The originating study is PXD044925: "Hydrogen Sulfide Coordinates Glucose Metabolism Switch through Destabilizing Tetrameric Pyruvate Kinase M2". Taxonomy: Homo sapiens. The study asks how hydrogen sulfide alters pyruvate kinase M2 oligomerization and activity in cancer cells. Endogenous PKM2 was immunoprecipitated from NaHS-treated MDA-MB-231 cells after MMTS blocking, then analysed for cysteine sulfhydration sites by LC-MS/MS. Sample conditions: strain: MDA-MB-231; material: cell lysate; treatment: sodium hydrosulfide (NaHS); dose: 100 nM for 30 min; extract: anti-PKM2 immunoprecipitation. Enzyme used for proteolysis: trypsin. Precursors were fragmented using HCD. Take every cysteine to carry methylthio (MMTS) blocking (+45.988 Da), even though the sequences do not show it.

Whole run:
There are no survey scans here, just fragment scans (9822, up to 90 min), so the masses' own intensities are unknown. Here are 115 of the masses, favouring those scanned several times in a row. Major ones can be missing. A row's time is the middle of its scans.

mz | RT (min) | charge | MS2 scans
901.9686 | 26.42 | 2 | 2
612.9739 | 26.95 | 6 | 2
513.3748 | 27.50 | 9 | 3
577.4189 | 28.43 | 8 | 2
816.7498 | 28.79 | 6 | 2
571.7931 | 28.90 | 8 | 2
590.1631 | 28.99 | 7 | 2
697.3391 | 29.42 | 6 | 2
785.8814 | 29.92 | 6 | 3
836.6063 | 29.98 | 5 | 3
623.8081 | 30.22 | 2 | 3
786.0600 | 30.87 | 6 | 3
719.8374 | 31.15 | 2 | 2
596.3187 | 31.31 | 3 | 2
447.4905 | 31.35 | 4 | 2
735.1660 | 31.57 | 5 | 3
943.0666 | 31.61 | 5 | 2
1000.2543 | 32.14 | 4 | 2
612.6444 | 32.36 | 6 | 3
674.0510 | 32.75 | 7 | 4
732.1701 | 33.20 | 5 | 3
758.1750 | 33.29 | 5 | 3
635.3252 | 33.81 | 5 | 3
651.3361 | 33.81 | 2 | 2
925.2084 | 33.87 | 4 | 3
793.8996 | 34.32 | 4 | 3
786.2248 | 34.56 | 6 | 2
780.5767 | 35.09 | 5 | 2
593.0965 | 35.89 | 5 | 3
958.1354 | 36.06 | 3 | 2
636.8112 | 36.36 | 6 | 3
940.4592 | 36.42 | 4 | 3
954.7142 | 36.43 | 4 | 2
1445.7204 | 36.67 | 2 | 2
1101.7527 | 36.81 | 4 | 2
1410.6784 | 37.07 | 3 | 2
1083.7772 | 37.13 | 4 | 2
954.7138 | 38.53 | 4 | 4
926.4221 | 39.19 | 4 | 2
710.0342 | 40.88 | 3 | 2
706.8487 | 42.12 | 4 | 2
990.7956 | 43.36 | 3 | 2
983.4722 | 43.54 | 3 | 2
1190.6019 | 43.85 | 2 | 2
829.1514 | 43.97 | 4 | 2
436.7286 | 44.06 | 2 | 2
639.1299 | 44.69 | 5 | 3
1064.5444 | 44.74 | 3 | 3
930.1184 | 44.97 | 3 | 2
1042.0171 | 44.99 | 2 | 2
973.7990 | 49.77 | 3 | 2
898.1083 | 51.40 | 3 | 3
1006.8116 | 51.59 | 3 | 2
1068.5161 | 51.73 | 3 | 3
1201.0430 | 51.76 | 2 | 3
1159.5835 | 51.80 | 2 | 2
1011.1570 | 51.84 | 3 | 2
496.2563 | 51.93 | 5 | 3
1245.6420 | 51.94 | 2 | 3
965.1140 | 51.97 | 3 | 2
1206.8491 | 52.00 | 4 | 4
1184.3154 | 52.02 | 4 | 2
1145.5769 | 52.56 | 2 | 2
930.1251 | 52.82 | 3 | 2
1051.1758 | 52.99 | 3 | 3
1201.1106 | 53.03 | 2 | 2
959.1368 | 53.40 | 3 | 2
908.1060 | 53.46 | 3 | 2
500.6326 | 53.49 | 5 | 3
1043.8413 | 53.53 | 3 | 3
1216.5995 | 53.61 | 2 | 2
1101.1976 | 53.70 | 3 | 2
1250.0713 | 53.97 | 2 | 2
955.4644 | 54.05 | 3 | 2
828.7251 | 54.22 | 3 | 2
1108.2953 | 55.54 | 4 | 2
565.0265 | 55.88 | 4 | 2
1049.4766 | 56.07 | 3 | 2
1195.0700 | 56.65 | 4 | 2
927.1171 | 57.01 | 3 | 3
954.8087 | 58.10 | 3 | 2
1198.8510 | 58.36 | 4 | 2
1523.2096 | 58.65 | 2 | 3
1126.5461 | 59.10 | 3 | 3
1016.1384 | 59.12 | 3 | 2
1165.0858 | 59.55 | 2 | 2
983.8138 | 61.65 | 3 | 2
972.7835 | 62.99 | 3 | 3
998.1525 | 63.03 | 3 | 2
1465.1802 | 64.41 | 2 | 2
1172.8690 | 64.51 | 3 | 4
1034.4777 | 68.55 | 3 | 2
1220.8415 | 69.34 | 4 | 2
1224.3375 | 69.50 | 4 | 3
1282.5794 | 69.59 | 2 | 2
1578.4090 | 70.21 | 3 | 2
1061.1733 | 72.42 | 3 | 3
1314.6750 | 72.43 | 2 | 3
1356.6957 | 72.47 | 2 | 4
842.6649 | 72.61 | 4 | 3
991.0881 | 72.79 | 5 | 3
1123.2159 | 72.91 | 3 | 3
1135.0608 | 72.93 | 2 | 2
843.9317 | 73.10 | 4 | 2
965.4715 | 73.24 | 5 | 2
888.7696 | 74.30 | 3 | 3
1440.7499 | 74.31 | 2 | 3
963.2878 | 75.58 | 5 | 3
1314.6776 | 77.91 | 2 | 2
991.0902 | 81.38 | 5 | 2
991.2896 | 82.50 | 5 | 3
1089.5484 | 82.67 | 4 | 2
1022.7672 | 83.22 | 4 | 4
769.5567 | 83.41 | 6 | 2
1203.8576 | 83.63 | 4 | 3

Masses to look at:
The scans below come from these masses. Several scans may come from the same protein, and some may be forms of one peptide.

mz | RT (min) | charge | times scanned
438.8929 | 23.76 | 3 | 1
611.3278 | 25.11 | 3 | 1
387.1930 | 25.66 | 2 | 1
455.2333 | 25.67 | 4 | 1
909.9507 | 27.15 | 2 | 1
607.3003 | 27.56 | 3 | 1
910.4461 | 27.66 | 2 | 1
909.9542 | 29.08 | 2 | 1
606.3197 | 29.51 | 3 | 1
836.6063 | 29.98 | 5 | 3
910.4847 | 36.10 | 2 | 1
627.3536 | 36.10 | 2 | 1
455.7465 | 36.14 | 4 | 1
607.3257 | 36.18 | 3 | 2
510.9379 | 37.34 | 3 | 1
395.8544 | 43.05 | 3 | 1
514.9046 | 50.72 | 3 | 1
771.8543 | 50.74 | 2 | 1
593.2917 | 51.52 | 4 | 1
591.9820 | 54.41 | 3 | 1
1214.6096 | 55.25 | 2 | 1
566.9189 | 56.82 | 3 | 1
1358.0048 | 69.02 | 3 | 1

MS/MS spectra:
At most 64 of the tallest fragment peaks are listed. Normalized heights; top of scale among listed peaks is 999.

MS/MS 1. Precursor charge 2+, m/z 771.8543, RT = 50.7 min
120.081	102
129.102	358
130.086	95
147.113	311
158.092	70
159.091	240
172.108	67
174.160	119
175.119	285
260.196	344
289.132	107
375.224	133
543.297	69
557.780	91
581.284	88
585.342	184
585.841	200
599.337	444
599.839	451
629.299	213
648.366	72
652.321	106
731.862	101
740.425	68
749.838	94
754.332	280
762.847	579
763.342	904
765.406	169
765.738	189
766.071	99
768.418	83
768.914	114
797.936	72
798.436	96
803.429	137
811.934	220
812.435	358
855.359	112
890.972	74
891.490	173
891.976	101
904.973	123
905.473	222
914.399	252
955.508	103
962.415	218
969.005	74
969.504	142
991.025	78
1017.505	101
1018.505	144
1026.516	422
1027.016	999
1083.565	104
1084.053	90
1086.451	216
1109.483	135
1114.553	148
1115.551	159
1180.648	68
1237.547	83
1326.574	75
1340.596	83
Interpretation: QATRGDCLAFQMR
Chance of being right: 99%
Annotated peaks: 120.081 -> imm(F) | 158.092 -> y1-NH3 | 172.108 -> a2 | 175.119 -> y1 | 289.132 -> y2-NH3 | 581.284 -> y4 | 629.299 -> b6 | 652.321 -> y5 | 762.847 -> precursor-H2O++ | 763.342 -> precursor-NH3++ | 765.406 -> y6 | 914.399 -> y7 | 962.415 -> b9 | 1086.451 -> y9 | 1109.483 -> b10 | 1237.547 -> b11 | 1326.574 -> y11-NH3

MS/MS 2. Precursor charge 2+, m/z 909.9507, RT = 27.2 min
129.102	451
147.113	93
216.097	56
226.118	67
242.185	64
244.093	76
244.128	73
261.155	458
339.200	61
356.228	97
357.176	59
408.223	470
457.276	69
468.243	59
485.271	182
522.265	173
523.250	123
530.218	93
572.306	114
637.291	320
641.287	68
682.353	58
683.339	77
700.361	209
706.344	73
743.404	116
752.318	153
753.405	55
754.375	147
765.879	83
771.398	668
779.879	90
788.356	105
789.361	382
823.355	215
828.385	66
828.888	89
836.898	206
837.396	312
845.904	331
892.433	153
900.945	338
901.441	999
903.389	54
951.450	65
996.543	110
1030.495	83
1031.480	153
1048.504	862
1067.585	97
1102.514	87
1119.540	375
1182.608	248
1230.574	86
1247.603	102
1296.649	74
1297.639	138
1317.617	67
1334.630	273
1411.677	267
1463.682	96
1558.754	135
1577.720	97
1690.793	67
Interpretation: KLNESQAPKADNN(deam)FNK
Chance of being right: 70%
Also possible: KLNESQAPKADN(deam)NFNK, 30%
These differ only in where the modification sits.
Annotated peaks, assuming the first: 129.102 -> y1-H2O | 147.113 -> y1 | 216.097 -> int(SQ) | 242.185 -> b2 | 244.093 -> int(NE) | 244.128 -> y2-NH3 | 261.155 -> y2 | 339.200 -> b3-NH3 | 356.228 -> b3 | 357.176 -> int(LNE) | 408.223 -> y3 | 457.276 -> a4 | 468.243 -> b4-NH3 | 485.271 -> b4 | 523.250 -> y4 | 572.306 -> b5 | 637.291 -> y5 | 641.287 -> int(PKADNN(deam)) | 682.353 -> b6-H2O | 683.339 -> b6-NH3 | 700.361 -> b6 | 706.344 -> b13++ | 743.404 -> a7 | 752.318 -> y6 | 754.375 -> b7-NH3 | 771.398 -> b7 | 779.879 -> b14++ | 789.361 -> y14++ | 823.355 -> y7 | 828.385 -> b15-NH3++ | 828.888 -> b15-NH3++ 13C | 836.898 -> b15++ | 837.396 -> y15-NH3++ | 845.904 -> y15++ | 900.945 -> precursor-H2O++ | 901.441 -> precursor-NH3++ | 951.450 -> y8 | 996.543 -> b9 | 1030.495 -> y9-H2O | 1031.480 -> y9-NH3 | 1048.504 -> y9 | 1067.585 -> b10 | 1102.514 -> y10-NH3 | 1119.540 -> y10 | 1182.608 -> b11 | 1230.574 -> y11-NH3 | 1247.603 -> y11 | 1296.649 -> b12 | 1334.630 -> y12 | 1411.677 -> b13 | 1463.682 -> y13 | 1558.754 -> b14 | 1577.720 -> y14 | 1690.793 -> y15

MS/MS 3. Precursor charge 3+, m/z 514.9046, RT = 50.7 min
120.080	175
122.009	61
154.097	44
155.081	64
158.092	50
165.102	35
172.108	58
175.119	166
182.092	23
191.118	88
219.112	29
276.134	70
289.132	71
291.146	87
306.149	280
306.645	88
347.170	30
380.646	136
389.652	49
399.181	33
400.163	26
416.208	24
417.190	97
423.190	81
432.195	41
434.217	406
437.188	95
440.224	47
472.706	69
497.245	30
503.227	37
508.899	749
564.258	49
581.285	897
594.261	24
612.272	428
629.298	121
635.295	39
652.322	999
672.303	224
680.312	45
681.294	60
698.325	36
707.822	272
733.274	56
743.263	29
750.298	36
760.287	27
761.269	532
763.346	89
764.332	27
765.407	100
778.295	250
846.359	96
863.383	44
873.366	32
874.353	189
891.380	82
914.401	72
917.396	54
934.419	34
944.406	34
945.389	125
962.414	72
Same neutral mass as scan 1, at another charge and at about the same time. Shared peaks include that scan's b6, b9, y1, y4, y5, y6 and y7.
Interpretation: QATRGDCLAFQMR
Chance of being right: 99%
Annotated peaks: 120.080 -> imm(F) | 158.092 -> y1-NH3 | 172.108 -> a2 | 175.119 -> y1 | 182.092 -> b2-H2O | 191.118 -> int(AF-CO) | 219.112 -> int(AF) | 276.134 -> int(FQ) | 289.132 -> y2-NH3 | 291.146 -> y4++ | 306.149 -> b6-H2O++ | 347.170 -> int(AFQ) | 380.646 -> b7-H2O++ | 389.652 -> b7++ | 416.208 -> y3-H2O | 417.190 -> y3-NH3 | 434.217 -> y3 | 437.188 -> b8-H2O++ | 440.224 -> b4-NH3 | 472.706 -> b9-H2O++ | 497.245 -> b5-NH3 | 508.899 -> precursor-H2O+++ | 564.258 -> y4-NH3 | 581.285 -> y4 | 612.272 -> b6-NH3 | 629.298 -> b6 | 635.295 -> y5-NH3 | 652.322 -> y5 | 672.303 -> y11++ | 707.822 -> y12++ | 750.298 -> a7 | 760.287 -> b7-H2O | 761.269 -> b7-NH3 | 765.407 -> y6 | 778.295 -> b7 | 863.383 -> a8 | 873.366 -> b8-H2O | 874.353 -> b8-NH3 | 891.380 -> b8 | 914.401 -> y7 | 934.419 -> a9 | 944.406 -> b9-H2O | 945.389 -> b9-NH3 | 962.414 -> b9

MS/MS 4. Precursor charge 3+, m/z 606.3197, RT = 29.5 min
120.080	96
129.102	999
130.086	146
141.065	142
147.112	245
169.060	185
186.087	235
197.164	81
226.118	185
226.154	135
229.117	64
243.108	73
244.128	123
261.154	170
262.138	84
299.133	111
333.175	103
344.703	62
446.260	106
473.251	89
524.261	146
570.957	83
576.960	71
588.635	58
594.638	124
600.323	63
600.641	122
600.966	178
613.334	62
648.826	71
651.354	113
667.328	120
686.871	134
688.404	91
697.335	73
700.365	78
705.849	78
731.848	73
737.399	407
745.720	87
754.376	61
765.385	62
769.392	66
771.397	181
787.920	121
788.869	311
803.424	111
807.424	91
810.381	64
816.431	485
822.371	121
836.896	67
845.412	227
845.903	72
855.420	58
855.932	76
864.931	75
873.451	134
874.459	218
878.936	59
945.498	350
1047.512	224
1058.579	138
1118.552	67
Interpretation: ANGTTADKIAADNKLADK
Chance of being right: 99%
Annotated peaks: 129.102 -> y1-H2O | 130.086 -> y1-NH3 | 147.112 -> y1 | 169.060 -> b2-NH3 | 186.087 -> b2 | 243.108 -> b3 | 244.128 -> y2-H2O | 262.138 -> y2 | 333.175 -> y3 | 344.703 -> y6++ | 446.260 -> y4 | 473.251 -> y9++ | 600.641 -> precursor-NH3+++ | 651.354 -> y12++ | 686.871 -> y13++ | 688.404 -> y6 | 737.399 -> y14++ | 769.392 -> b16-H2O++ | 787.920 -> y15++ | 803.424 -> y7 | 807.424 -> y16-H2O++ | 816.431 -> y16++ | 855.420 -> b9-NH3 | 864.931 -> y17-NH3++ | 873.451 -> y17++ | 874.459 -> y8 | 945.498 -> y9 | 1058.579 -> y10
Probably co-isolated: KLNESQAPKADNNFNK, charge 3, m/z 606.64; its peaks: 261.154 -> y2 | 700.365 -> b6 | 771.397 -> b7 | 822.371 -> y7 | 1047.512 -> y9 | 1118.552 -> y10

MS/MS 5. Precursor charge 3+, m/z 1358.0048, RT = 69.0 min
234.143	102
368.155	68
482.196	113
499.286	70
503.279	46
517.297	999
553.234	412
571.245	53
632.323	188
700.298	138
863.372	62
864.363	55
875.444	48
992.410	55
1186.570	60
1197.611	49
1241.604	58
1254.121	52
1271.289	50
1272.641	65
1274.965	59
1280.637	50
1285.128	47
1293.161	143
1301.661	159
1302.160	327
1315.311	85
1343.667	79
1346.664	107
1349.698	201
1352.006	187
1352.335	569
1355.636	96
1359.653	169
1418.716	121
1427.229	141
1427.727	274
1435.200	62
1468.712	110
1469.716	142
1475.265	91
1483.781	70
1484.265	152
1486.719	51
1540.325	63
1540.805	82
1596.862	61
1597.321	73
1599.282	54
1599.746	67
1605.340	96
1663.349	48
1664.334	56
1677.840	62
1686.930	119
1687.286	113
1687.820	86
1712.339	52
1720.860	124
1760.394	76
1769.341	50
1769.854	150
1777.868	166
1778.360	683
Interpretation: unknown

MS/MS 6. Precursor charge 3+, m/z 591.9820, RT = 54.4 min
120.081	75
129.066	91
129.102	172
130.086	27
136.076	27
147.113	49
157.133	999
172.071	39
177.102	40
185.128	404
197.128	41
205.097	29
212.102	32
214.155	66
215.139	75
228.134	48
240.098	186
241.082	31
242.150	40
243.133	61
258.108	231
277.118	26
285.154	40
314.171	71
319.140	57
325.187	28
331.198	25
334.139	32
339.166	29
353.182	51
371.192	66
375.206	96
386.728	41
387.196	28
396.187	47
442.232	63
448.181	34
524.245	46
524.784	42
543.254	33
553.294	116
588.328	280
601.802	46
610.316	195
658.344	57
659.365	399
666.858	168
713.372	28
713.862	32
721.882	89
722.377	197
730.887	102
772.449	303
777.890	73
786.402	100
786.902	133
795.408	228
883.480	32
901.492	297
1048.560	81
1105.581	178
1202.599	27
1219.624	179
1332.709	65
Interpretation: ALEQLNGFELAGRPMK
Chance of being right: 99%
Annotated peaks: 120.081 -> imm(F) | 129.066 -> int(AG) | 129.102 -> y1-H2O | 130.086 -> y1-NH3 | 147.113 -> y1 | 157.133 -> a2 | 172.071 -> int(NG) | 177.102 -> int(GF-CO) | 185.128 -> b2 | 205.097 -> int(GF) | 214.155 -> int(QL-CO) | 215.139 -> int(LE-CO) | 228.134 -> int(LN) | 240.098 -> int(EQ-H2O) | 242.150 -> int(QL) | 243.133 -> int(LE) | 258.108 -> int(EQ) | 277.118 -> int(FE) | 285.154 -> int(LNG) | 314.171 -> b3 | 319.140 -> int(NGF) | 334.139 -> int(GFE) | 353.182 -> int(LEQ-H2O) | 371.192 -> int(LEQ) | 375.206 -> y3 | 386.728 -> y7++ | 442.232 -> b4 | 448.181 -> int(NGFE) | 524.784 -> y9++ | 553.294 -> y10++ | 588.328 -> y5 | 601.802 -> y11-NH3++ | 610.316 -> y11++ | 658.344 -> y12-NH3++ | 659.365 -> y6 | 666.858 -> y12++ | 721.882 -> y13-H2O++ | 722.377 -> y13-NH3++ | 730.887 -> y13++ | 772.449 -> y7 | 786.402 -> y14-H2O++ | 786.902 -> y14-NH3++ | 795.408 -> y14++ | 883.480 -> y8-H2O | 901.492 -> y8 | 1048.560 -> y9 | 1105.581 -> y10 | 1202.599 -> y11-NH3 | 1219.624 -> y11 | 1332.709 -> y12

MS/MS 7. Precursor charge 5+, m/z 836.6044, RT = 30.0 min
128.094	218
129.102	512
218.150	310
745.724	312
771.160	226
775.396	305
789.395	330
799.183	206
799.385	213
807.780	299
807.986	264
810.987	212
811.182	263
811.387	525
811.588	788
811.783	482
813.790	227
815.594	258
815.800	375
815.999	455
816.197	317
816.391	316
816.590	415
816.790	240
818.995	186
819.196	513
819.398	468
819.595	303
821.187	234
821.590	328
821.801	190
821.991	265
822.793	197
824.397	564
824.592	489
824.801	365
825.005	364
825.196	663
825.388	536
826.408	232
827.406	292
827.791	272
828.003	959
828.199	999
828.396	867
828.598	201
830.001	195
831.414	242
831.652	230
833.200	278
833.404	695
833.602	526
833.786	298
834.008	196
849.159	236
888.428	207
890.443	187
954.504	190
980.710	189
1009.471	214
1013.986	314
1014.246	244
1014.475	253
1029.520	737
Interpretation: not identified

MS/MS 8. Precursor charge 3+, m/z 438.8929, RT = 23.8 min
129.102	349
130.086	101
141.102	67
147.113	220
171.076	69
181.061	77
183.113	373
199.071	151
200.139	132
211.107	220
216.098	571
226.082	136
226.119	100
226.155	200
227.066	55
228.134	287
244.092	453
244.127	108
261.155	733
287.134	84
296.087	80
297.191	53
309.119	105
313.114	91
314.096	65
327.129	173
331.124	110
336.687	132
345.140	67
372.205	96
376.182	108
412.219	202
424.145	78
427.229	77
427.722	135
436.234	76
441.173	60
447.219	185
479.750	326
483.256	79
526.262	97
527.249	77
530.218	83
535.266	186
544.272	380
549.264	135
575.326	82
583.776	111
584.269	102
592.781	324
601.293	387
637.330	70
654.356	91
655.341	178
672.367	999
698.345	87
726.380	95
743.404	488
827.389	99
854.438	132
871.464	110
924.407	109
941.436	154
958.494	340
Interpretation: LNESQAPKADNK
Chance of being right: 99%
Annotated peaks: 129.102 -> y1-H2O | 130.086 -> y1-NH3 | 147.113 -> y1 | 200.139 -> a2 | 211.107 -> b2-NH3 | 216.098 -> int(SQ) | 226.082 -> int(NE-H2O) | 226.155 -> int(PK) | 228.134 -> b2 | 244.092 -> int(NE) | 244.127 -> y2-NH3 | 261.155 -> y2 | 287.134 -> int(SQA) | 297.191 -> int(APK) | 313.114 -> int(NES-H2O) | 327.129 -> int(ESQ-H2O) | 331.124 -> int(NES) | 336.687 -> y6++ | 345.140 -> int(ESQ) | 372.205 -> y7++ | 376.182 -> y3 | 412.219 -> int(PKAD) | 427.229 -> y8-H2O++ | 427.722 -> y8-NH3++ | 436.234 -> y8++ | 447.219 -> y4 | 479.750 -> y9++ | 526.262 -> int(PKADN) | 535.266 -> y10-H2O++ | 544.272 -> y10++ | 592.781 -> y11-NH3++ | 601.293 -> y11++ | 654.356 -> y6-H2O | 655.341 -> y6-NH3 | 672.367 -> y6 | 726.380 -> y7-NH3 | 743.404 -> y7 | 854.438 -> y8-NH3 | 871.464 -> y8 | 958.494 -> y9

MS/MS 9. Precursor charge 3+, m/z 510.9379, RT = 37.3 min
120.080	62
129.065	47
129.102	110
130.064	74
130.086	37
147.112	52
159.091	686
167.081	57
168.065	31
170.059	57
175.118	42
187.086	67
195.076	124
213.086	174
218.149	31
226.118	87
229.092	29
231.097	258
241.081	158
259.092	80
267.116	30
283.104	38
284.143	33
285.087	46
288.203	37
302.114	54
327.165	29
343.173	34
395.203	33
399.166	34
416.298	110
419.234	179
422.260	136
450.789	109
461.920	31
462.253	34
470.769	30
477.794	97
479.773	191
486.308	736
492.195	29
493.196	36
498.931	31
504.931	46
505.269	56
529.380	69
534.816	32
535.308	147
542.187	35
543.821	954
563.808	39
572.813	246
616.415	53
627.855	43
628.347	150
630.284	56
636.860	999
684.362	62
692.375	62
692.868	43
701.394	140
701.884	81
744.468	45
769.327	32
Interpretation: EEWDARQSIIRK
Chance of being right: 99%
Annotated peaks: 129.102 -> y1-H2O | 130.086 -> y1-NH3 | 147.112 -> y1 | 159.091 -> imm(W) | 231.097 -> a2 | 241.081 -> b2-H2O | 259.092 -> b2 | 302.114 -> int(WD) | 343.173 -> int(DAR) | 416.298 -> y3 | 450.789 -> y7++ | 477.794 -> y8-NH3++ | 486.308 -> y8++ | 504.931 -> precursor-H2O+++ | 505.269 -> precursor-H2O+++ 13C | 529.380 -> y4 | 534.816 -> y9-H2O++ | 535.308 -> y9-NH3++ | 542.187 -> b4-H2O | 543.821 -> y9++ | 616.415 -> y5 | 627.855 -> y10-H2O++ | 628.347 -> y10-NH3++ | 636.860 -> y10++ | 692.375 -> y11-H2O++ | 692.868 -> y11-NH3++ | 744.468 -> y6 | 769.327 -> b6-H2O

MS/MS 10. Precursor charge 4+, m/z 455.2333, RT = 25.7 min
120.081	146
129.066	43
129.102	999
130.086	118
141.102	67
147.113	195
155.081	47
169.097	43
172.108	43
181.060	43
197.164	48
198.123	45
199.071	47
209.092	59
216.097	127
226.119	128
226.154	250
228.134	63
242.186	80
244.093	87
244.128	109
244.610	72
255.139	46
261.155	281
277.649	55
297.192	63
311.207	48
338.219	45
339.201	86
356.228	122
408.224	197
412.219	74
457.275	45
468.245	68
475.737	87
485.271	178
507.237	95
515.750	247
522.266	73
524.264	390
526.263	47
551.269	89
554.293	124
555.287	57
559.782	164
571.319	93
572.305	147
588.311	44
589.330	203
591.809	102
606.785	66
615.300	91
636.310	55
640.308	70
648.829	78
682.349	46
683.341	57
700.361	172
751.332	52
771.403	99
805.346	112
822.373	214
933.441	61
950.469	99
Interpretation: KLNESQAPKADNNFNK
Chance of being right: 99%
Annotated peaks: 120.081 -> imm(F) | 129.102 -> y1-H2O | 130.086 -> y1-NH3 | 141.102 -> int(AP-CO) | 147.113 -> y1 | 169.097 -> int(AP) | 216.097 -> int(SQ) | 226.154 -> int(PK) | 228.134 -> int(LN) | 242.186 -> b2 | 244.093 -> int(NE) | 244.128 -> y2-NH3 | 261.155 -> y2 | 277.649 -> b5-H2O++ | 297.192 -> int(APK) | 338.219 -> b3-H2O | 339.201 -> b3-NH3 | 356.228 -> b3 | 408.224 -> y3 | 412.219 -> int(PKAD) | 457.275 -> a4 | 468.245 -> b4-NH3 | 475.737 -> y8++ | 485.271 -> b4 | 515.750 -> y9-NH3++ | 522.266 -> y4 | 524.264 -> y9++ | 526.263 -> int(PKADN) | 551.269 -> y10-NH3++ | 554.293 -> b5-H2O | 559.782 -> y10++ | 572.305 -> b5 | 591.809 -> b11++ | 615.300 -> y11-NH3++ | 636.310 -> y5 | 640.308 -> int(PKADNN) | 648.829 -> b12++ | 682.349 -> b6-H2O | 683.341 -> b6-NH3 | 700.361 -> b6 | 751.332 -> y6 | 771.403 -> b7 | 805.346 -> y7-NH3 | 822.373 -> y7 | 933.441 -> y8-NH3 | 950.469 -> y8

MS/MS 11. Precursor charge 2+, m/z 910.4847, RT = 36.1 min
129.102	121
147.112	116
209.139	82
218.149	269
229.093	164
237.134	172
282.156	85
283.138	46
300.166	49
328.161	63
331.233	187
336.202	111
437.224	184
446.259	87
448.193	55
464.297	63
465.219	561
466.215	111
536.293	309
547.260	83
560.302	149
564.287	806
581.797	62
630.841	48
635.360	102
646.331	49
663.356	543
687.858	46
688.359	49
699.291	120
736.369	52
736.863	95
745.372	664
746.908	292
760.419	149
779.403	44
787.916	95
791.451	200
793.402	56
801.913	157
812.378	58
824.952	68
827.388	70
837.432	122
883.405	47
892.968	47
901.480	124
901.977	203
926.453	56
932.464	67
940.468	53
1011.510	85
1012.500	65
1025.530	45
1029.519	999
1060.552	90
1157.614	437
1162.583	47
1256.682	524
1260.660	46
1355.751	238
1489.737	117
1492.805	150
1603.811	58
Interpretation: GNGVHVVKPGDTVNDIAK
Chance of being right: 99%
Annotated peaks: 129.102 -> y1-H2O | 147.112 -> y1 | 209.139 -> int(VH-CO) | 218.149 -> y2 | 229.093 -> b3 | 237.134 -> int(VH) | 300.166 -> a4 | 328.161 -> b4 | 331.233 -> y3 | 336.202 -> int(VHV) | 437.224 -> a5 | 446.259 -> y4 | 448.193 -> b5-NH3 | 464.297 -> int(HVVK) | 465.219 -> b5 | 536.293 -> a6 | 547.260 -> b6-NH3 | 560.302 -> y5 | 564.287 -> b6 | 630.841 -> b13++ | 635.360 -> a7 | 646.331 -> b7-NH3 | 663.356 -> b7 | 687.858 -> b14++ | 688.359 -> b14++ 13C | 736.369 -> b15-H2O++ | 736.863 -> b15-NH3++ | 745.372 -> b15++ | 746.908 -> y14++ | 760.419 -> y7 | 791.451 -> b8 | 793.402 -> b16-NH3++ | 801.913 -> b16++ | 824.952 -> y16++ | 837.432 -> b17++ | 901.480 -> precursor-H2O++ | 901.977 -> precursor-NH3++ | 932.464 -> y9 | 1011.510 -> y10-H2O | 1012.500 -> y10-NH3 | 1029.519 -> y10 | 1060.552 -> b11 | 1157.614 -> y11 | 1256.682 -> y12 | 1260.660 -> b13 | 1355.751 -> y13 | 1489.737 -> b15 | 1492.805 -> y14

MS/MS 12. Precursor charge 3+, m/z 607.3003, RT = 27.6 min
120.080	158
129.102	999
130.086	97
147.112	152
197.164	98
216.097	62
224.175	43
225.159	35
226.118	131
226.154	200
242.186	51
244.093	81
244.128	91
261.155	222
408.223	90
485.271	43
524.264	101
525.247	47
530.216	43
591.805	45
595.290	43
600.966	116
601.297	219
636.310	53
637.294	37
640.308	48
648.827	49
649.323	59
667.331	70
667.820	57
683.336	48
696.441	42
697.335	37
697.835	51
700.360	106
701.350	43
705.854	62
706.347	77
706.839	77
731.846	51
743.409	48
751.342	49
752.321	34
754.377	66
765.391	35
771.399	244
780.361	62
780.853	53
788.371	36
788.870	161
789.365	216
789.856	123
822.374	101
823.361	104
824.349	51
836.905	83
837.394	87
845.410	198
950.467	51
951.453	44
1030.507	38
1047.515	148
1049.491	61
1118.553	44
Interpretation: KLNESQAPKADNN(deam)FNK at M+1
Chance of being right: 25%
Also possible: KLNESQAPKADN(deam)NFNK at M+1, 20%
Annotated peaks, assuming the first: 120.080 -> imm(F) | 129.102 -> y1-H2O | 130.086 -> y1-NH3 | 147.112 -> y1 | 216.097 -> int(SQ) | 224.175 -> b2-H2O | 225.159 -> b2-NH3 | 226.154 -> int(PK) | 242.186 -> b2 | 244.093 -> int(NE) | 244.128 -> y2-NH3 | 261.155 -> y2 | 408.223 -> y3 | 485.271 -> b4 | 591.805 -> b11++ | 600.966 -> precursor-H2O+++ | 601.297 -> precursor-NH3+++ | 637.294 -> y5 | 648.827 -> b12++ | 649.323 -> b12++ 13C | 667.820 -> y12++ | 683.336 -> b6-NH3 | 697.335 -> b13-H2O++ | 697.835 -> b13-NH3++ | 700.360 -> b6 | 706.347 -> b13++ | 743.409 -> a7 | 752.321 -> y6 | 754.377 -> b7-NH3 | 771.399 -> b7 | 780.361 -> y14-H2O++ | 780.853 -> y14-NH3++ | 789.365 -> y14++ | 823.361 -> y7 | 836.905 -> b15++ | 837.394 -> y15-NH3++ | 951.453 -> y8

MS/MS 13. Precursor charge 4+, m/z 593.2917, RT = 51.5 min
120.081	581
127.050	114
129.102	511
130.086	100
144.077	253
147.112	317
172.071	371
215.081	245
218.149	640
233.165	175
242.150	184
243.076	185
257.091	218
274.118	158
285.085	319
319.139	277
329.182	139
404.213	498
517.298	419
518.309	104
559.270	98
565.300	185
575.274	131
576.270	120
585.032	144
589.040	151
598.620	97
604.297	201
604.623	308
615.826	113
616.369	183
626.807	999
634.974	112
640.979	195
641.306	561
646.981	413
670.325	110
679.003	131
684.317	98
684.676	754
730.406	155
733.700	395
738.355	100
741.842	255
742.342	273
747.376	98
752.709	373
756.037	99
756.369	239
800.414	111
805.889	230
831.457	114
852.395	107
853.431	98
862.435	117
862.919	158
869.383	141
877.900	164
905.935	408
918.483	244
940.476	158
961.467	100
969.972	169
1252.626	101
Interpretation: NGFIQSLKDDPSQSTNVLGEAK + a sodium ion in place of a proton (+21.982 Da) (site open)
Chance of being right: 90%
Annotated peaks: 120.081 -> imm(F) | 129.102 -> y1-H2O | 130.086 -> y1-NH3 | 144.077 -> a2 | 147.112 -> y1 | 172.071 -> b2 | 218.149 -> y2 | 242.150 -> int(IQ) | 319.139 -> b3 | 329.182 -> y3-H2O | 404.213 -> y4 | 517.298 -> y5 | 589.040 -> precursor-NH3++++ | 604.297 -> y17+++ | 615.826 -> y12++ | 616.369 -> y6 | 646.981 -> y18+++ | 684.317 -> y13++ | 684.676 -> y19+++ | 730.406 -> y7 | 733.700 -> y20+++ | 741.842 -> y14++ | 742.342 -> y14++ 13C | 752.709 -> y21+++ | 805.889 -> y15++ | 831.457 -> y8 | 853.431 -> y16-H2O++ | 862.435 -> y16++ | 869.383 -> b16-NH3++ | 877.900 -> b16++ | 905.935 -> y17++ | 918.483 -> y9 | 961.467 -> y18-NH3++ | 969.972 -> y18++

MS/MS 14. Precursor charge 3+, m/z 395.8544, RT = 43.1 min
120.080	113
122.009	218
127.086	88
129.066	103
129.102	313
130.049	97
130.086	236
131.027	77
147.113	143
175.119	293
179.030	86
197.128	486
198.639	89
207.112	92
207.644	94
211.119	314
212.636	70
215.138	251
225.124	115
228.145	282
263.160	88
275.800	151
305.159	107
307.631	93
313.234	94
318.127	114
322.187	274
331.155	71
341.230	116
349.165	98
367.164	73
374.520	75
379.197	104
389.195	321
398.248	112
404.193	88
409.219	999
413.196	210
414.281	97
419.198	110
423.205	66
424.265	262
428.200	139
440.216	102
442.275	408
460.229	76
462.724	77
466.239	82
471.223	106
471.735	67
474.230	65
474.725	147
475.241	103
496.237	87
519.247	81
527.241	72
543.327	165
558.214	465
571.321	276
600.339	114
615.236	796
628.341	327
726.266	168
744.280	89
Interpretation: ARLTEGCSFR
Chance of being right: 99%
Annotated peaks: 120.080 -> imm(F) | 175.119 -> y1 | 197.128 -> int(LT-H2O) | 211.119 -> b2-NH3 | 212.636 -> b4-H2O++ | 215.138 -> int(LT) | 228.145 -> b2 | 305.159 -> y2-NH3 | 313.234 -> a3 | 322.187 -> y2 | 341.230 -> b3 | 409.219 -> y3 | 414.281 -> a4 | 424.265 -> b4-H2O | 442.275 -> b4 | 543.327 -> a5 | 558.214 -> y4 | 571.321 -> b5 | 615.236 -> y5 | 628.341 -> b6 | 726.266 -> y6-H2O | 744.280 -> y6

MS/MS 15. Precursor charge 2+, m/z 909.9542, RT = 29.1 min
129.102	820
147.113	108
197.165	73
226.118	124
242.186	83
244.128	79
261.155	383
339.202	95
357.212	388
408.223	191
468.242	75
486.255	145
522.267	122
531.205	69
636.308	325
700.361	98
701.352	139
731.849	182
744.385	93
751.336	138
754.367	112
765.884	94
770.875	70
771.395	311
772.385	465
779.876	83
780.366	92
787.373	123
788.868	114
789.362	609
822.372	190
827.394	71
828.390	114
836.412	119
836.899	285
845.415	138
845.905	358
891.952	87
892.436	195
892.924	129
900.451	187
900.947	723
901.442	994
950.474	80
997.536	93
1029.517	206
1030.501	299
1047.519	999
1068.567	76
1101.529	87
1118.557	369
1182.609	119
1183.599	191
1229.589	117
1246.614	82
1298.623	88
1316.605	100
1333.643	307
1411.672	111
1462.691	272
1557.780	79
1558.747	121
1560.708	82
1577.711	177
Against scan 10, this peptide measures about 0.99 Da heavier. The peaks in common include scan 10's y1, y2, y3, y4, y5, y6, y7 and y8. Moved by the same mass: scan 10's b3 to 357.212, b4 to 486.255, b7 to 772.385.
Interpretation: KLN(deam)ESQAPKADNNFNK
Chance of being right: 99%
Annotated peaks: 129.102 -> y1-H2O | 147.113 -> y1 | 242.186 -> b2 | 244.128 -> y2-NH3 | 261.155 -> y2 | 339.202 -> b3-H2O | 357.212 -> b3 | 408.223 -> y3 | 468.242 -> b4-H2O | 486.255 -> b4 | 522.267 -> y4 | 636.308 -> y5 | 731.849 -> y13++ | 744.385 -> a7 | 751.336 -> y6 | 754.367 -> b7-H2O | 770.875 -> b14-H2O++ | 772.385 -> b7 | 779.876 -> b14++ | 789.362 -> y14++ | 822.372 -> y7 | 828.390 -> b15-NH3++ | 836.899 -> b15++ | 845.905 -> y15++ | 900.947 -> precursor-H2O++ | 901.442 -> precursor-NH3++ | 950.474 -> y8 | 997.536 -> b9 | 1029.517 -> y9-H2O | 1030.501 -> y9-NH3 | 1047.519 -> y9 | 1068.567 -> b10 | 1101.529 -> y10-NH3 | 1118.557 -> y10 | 1183.599 -> b11 | 1229.589 -> y11-NH3 | 1246.614 -> y11 | 1333.643 -> y12 | 1411.672 -> b13 | 1462.691 -> y13 | 1558.747 -> b14 | 1577.711 -> y14

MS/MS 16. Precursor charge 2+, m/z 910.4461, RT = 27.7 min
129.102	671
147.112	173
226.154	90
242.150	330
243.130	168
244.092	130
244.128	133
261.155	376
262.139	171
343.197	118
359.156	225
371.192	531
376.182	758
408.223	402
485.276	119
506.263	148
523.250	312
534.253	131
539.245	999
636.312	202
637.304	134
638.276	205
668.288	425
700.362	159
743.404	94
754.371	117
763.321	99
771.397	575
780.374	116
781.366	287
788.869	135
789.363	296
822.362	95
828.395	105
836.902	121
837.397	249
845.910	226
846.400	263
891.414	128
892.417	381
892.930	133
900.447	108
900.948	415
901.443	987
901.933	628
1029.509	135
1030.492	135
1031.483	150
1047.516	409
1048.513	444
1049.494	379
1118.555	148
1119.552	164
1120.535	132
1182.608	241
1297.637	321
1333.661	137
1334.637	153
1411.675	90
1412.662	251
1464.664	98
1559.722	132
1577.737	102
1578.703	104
Against scan 15, this peptide measures about 0.98 Da heavier. Shared peaks include that scan's y1, y2 and y3. Shifted by that mass, divided by the ion's charge: that scan's b13 to 1412.662, b14 to 1559.722, b14++ to 780.374, b15++ to 837.397, y4 to 523.250.
Interpretation: KLNESQAPKADN(deam)N(deam)FNK
Chance of being right: 99%
Annotated peaks: 129.102 -> y1-H2O | 147.112 -> y1 | 226.154 -> int(PK) | 244.092 -> int(NE) | 244.128 -> y2-NH3 | 261.155 -> y2 | 408.223 -> y3 | 485.276 -> b4 | 523.250 -> y4 | 638.276 -> y5 | 700.362 -> b6 | 743.404 -> a7 | 754.371 -> b7-NH3 | 771.397 -> b7 | 780.374 -> b14++ | 828.395 -> b15-H2O++ | 837.397 -> b15++ | 846.400 -> y15++ | 901.443 -> precursor-H2O++ | 901.933 -> precursor-NH3++ | 1031.483 -> y9-H2O | 1049.494 -> y9 | 1120.535 -> y10 | 1182.608 -> b11 | 1297.637 -> b12 | 1412.662 -> b13 | 1464.664 -> y13 | 1559.722 -> b14 | 1578.703 -> y14

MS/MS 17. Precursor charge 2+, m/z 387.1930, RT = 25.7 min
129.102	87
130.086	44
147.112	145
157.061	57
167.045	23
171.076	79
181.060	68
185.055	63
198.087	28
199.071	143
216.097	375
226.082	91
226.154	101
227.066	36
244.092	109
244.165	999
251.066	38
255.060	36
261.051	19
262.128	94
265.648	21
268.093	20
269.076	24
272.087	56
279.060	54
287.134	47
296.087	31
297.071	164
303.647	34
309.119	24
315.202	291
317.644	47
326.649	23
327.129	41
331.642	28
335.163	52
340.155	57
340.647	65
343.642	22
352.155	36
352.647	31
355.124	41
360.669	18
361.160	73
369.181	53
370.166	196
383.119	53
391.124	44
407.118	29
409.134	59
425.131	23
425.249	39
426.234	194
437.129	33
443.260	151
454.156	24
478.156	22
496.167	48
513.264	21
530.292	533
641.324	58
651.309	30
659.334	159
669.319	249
Interpretation: NESQAPK
Chance of being right: 99%
Annotated peaks: 129.102 -> y1-H2O | 130.086 -> y1-NH3 | 147.112 -> y1 | 216.097 -> a2 | 226.082 -> b2-H2O | 226.154 -> y2-H2O | 227.066 -> b2-NH3 | 244.092 -> b2 | 244.165 -> y2 | 265.648 -> y5++ | 287.134 -> int(SQA) | 315.202 -> y3 | 425.249 -> y4-H2O | 426.234 -> y4-NH3 | 443.260 -> y4 | 513.264 -> y5-NH3 | 530.292 -> y5 | 641.324 -> y6-H2O | 659.334 -> y6

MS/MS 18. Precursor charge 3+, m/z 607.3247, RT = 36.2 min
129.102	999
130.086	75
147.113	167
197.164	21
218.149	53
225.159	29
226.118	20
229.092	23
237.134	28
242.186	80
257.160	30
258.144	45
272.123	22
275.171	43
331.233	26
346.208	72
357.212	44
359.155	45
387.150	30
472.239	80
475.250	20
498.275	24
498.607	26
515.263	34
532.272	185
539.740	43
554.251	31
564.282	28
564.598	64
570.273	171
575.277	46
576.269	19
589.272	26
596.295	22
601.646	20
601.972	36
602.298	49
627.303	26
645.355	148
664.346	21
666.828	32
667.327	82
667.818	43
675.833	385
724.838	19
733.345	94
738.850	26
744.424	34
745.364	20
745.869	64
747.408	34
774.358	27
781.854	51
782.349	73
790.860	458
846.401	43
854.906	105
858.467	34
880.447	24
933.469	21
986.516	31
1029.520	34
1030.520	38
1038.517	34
Same neutral mass as scan 11, at another charge and at about the same time. Shared peaks include scan 11's b3, b6, y1, y2, y3 and y10.
Interpretation: GNGVHVVKPGDTVNDIAK
Chance of being right: 80%
Annotated peaks: 129.102 -> y1-H2O | 130.086 -> y1-NH3 | 147.113 -> y1 | 218.149 -> y2 | 229.092 -> b3 | 331.233 -> y3 | 515.263 -> y10++ | 564.282 -> b6 | 601.646 -> precursor-NH3+++ | 1029.520 -> y10 | 1030.520 -> y10 13C

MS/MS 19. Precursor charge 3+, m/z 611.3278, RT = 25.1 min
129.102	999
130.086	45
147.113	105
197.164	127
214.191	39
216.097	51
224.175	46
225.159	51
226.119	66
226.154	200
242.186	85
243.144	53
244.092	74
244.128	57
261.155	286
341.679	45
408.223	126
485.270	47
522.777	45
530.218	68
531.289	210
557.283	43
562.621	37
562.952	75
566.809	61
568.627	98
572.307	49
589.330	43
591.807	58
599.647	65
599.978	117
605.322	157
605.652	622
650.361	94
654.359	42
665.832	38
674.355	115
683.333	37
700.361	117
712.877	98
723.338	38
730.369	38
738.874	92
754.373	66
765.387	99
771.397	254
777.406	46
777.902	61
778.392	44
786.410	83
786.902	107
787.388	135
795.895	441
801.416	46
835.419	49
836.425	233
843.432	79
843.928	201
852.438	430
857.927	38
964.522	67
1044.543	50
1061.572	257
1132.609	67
Interpretation: KPTASSSRQDKEAWIK
Chance of being right: 90%
Annotated peaks: 129.102 -> y1-H2O | 130.086 -> y1-NH3 | 147.113 -> y1 | 226.154 -> b2 | 242.186 -> y2-H2O | 243.144 -> b5++ | 408.223 -> b8++ | 485.270 -> b5 | 568.627 -> y15+++ | 572.307 -> b6 | 605.322 -> precursor-H2O+++ | 605.652 -> precursor-NH3+++ | 665.832 -> y11-NH3++ | 674.355 -> y11++ | 778.392 -> b14-NH3++ | 786.902 -> b14++ | 843.432 -> b15++ | 843.928 -> y15-NH3++ | 852.438 -> y15++

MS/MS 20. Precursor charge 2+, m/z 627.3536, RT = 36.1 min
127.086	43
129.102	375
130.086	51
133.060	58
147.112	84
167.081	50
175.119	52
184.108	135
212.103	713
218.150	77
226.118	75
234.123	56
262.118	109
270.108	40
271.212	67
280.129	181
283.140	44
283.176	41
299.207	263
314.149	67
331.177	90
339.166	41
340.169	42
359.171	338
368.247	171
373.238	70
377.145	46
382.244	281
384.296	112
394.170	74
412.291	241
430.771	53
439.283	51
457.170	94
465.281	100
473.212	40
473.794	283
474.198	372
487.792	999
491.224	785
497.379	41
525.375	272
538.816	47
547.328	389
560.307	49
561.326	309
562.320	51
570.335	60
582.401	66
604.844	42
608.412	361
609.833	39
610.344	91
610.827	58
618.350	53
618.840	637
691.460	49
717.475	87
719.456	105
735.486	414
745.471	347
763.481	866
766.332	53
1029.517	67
Interpretation: not identified

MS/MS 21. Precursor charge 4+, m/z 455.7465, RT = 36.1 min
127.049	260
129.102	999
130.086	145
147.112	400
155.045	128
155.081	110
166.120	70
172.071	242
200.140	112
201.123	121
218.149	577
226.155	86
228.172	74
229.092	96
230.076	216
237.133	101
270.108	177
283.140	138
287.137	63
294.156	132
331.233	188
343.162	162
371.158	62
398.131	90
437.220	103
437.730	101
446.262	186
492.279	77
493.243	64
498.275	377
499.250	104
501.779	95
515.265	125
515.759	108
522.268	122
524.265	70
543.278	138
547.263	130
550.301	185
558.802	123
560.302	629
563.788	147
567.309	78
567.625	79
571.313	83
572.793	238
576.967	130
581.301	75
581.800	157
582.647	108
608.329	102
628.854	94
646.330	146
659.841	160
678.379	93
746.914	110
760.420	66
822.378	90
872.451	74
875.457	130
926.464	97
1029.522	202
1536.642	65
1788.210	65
Same neutral mass as scan 11, at another charge and at about the same time. Recurring here: scan 11's y1, y2, y3, y4, y5, y7, y10 and y14++.
Interpretation: GNGVHVVKPGDTVNDIAK
Chance of being right: 99%
Annotated peaks: 129.102 -> y1-H2O | 130.086 -> y1-NH3 | 147.112 -> y1 | 155.045 -> b2-NH3 | 155.081 -> int(PG) | 166.120 -> y3++ | 172.071 -> b2 | 200.140 -> y2-H2O | 201.123 -> y2-NH3 | 218.149 -> y2 | 226.155 -> int(KP) | 228.172 -> int(VK) | 229.092 -> b3 | 230.076 -> int(ND) | 237.133 -> int(VH) | 270.108 -> int(PGD) | 294.156 -> int(GVH) | 331.233 -> y3 | 343.162 -> int(NDI) | 371.158 -> int(PGDT) | 446.262 -> y4 | 498.275 -> y14+++ | 515.265 -> y10++ | 522.268 -> b11-NH3++ | 543.278 -> y5-NH3 | 547.263 -> b6-NH3 | 550.301 -> y16+++ | 560.302 -> y5 | 572.793 -> b12-NH3++ | 581.301 -> b12++ | 628.854 -> y12++ | 646.330 -> b7-NH3 | 678.379 -> y13++ | 746.914 -> y14++ | 760.420 -> y7 | 875.457 -> y8 | 1029.522 -> y10

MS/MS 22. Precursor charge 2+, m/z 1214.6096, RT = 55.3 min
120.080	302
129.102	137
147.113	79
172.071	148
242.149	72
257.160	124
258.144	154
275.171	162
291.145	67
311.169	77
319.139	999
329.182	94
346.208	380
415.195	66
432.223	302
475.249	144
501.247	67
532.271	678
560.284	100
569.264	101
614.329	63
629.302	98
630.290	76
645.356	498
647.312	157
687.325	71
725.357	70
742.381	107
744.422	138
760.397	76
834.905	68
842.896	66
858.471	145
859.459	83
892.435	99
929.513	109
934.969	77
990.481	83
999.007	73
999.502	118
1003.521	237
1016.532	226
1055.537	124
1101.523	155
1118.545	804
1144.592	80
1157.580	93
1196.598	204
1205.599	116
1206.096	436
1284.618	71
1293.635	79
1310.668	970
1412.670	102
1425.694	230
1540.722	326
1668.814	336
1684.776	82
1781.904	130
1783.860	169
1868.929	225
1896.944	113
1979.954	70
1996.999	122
Interpretation: NGFIQSLKDDPS(-h2o)QSANVLGEAQK
Chance of being right: 90%
Annotated peaks: 120.080 -> imm(F) | 129.102 -> y1-H2O | 147.113 -> y1 | 172.071 -> b2 | 242.149 -> int(IQ) | 257.160 -> y2-H2O | 258.144 -> y2-NH3 | 275.171 -> y2 | 291.145 -> a3 | 319.139 -> b3 | 329.182 -> y3-NH3 | 346.208 -> y3 | 415.195 -> b4-NH3 | 432.223 -> b4 | 475.249 -> y4 | 532.271 -> y5 | 560.284 -> b5 | 629.302 -> b6-H2O | 630.290 -> b6-NH3 | 645.356 -> y6 | 647.312 -> b6 | 742.381 -> b7-H2O | 744.422 -> y7 | 760.397 -> b7 | 834.905 -> y16++ | 842.896 -> b16++ | 858.471 -> y8 | 892.435 -> b17++ | 929.513 -> y9 | 934.969 -> y18++ | 990.481 -> y19-NH3++ | 999.007 -> y19++ | 999.502 -> y10-NH3 | 1003.521 -> b9 | 1016.532 -> y10 | 1055.537 -> y20++ | 1101.523 -> b10-NH3 | 1118.545 -> b10 | 1144.592 -> y11 | 1157.580 -> y22++ | 1196.598 -> y12-NH3 | 1205.599 -> precursor-H2O++ | 1206.096 -> precursor-NH3++ | 1284.618 -> b12 | 1293.635 -> y13-NH3 | 1310.668 -> y13 | 1412.670 -> b13 | 1425.694 -> y14 | 1540.722 -> y15 | 1668.814 -> y16 | 1684.776 -> b16 | 1781.904 -> y17 | 1783.860 -> b17 | 1868.929 -> y18 | 1896.944 -> b18 | 1979.954 -> y19-NH3 | 1996.999 -> y19

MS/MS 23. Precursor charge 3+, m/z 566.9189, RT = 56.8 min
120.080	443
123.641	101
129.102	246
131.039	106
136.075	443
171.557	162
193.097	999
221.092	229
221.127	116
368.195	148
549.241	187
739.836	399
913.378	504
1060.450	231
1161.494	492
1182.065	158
Interpretation: GYGFITFSDSECAKK
Chance of being right: 90%
Annotated peaks: 120.080 -> imm(F) | 129.102 -> y1-H2O | 136.075 -> imm(Y) | 193.097 -> a2 | 221.092 -> b2 | 739.836 -> y13++ | 913.378 -> y8 | 1060.450 -> y9 | 1161.494 -> y10

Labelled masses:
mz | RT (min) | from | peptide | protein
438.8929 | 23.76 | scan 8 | LNESQAPKADNK | -
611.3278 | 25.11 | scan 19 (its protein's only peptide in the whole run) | KPTASSSRQDKEAWIK | ACAP3 (rests on one peptide)
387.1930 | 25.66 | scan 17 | NESQAPK | -
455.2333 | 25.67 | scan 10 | KLNESQAPKADNNFNK | -
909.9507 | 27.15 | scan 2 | KLNESQAPKADNN(deam)FNK (site uncertain) | -
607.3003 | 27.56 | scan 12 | KLNESQAPKADNN(deam)FNK at M+1 (only a guess) | -
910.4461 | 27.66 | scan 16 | KLNESQAPKADN(deam)N(deam)FNK | -
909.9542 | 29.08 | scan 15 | KLN(deam)ESQAPKADNNFNK | -
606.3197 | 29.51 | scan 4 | ANGTTADKIAADNKLADK | -
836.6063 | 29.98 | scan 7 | unknown | -
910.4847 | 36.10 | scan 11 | GNGVHVVKPGDTVNDIAK | -
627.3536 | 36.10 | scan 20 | unknown | -
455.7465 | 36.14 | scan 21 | GNGVHVVKPGDTVNDIAK | -
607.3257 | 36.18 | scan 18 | GNGVHVVKPGDTVNDIAK (uncertain) | -
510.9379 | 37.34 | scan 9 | EEWDARQSIIRK | ARL6IP4
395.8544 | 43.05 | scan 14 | ARLTEGCSFR | RPS27 (or a close relative)
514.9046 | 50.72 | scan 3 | QATRGDCLAFQMR | ARL6IP4
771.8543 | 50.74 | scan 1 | QATRGDCLAFQMR | ARL6IP4
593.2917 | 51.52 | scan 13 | NGFIQSLKDDPSQSTNVLGEAK and a sodium ion in place of a proton (+21.982 Da), position not fixed by the fragments | -
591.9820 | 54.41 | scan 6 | ALEQLNGFELAGRPMK | RBM39
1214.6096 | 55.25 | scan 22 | NGFIQSLKDDPS(-h2o)QSANVLGEAQK | -
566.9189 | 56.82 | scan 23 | GYGFITFSDSECAKK | RBM39
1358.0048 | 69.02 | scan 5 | unknown | -

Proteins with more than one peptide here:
- Scans 1, 3 and 9: 2 peptides of ADP-ribosylation factor-like protein 6-interacting protein 4 (ARL6IP4, Q66PJ3). These scans cover residues 175-186 and 220-232 of its 237 residues.
- Scans 6 and 23: 2 peptides of RNA-binding protein 39 (RBM39, Q14498). These scans cover residues 292-322 of its 530 residues.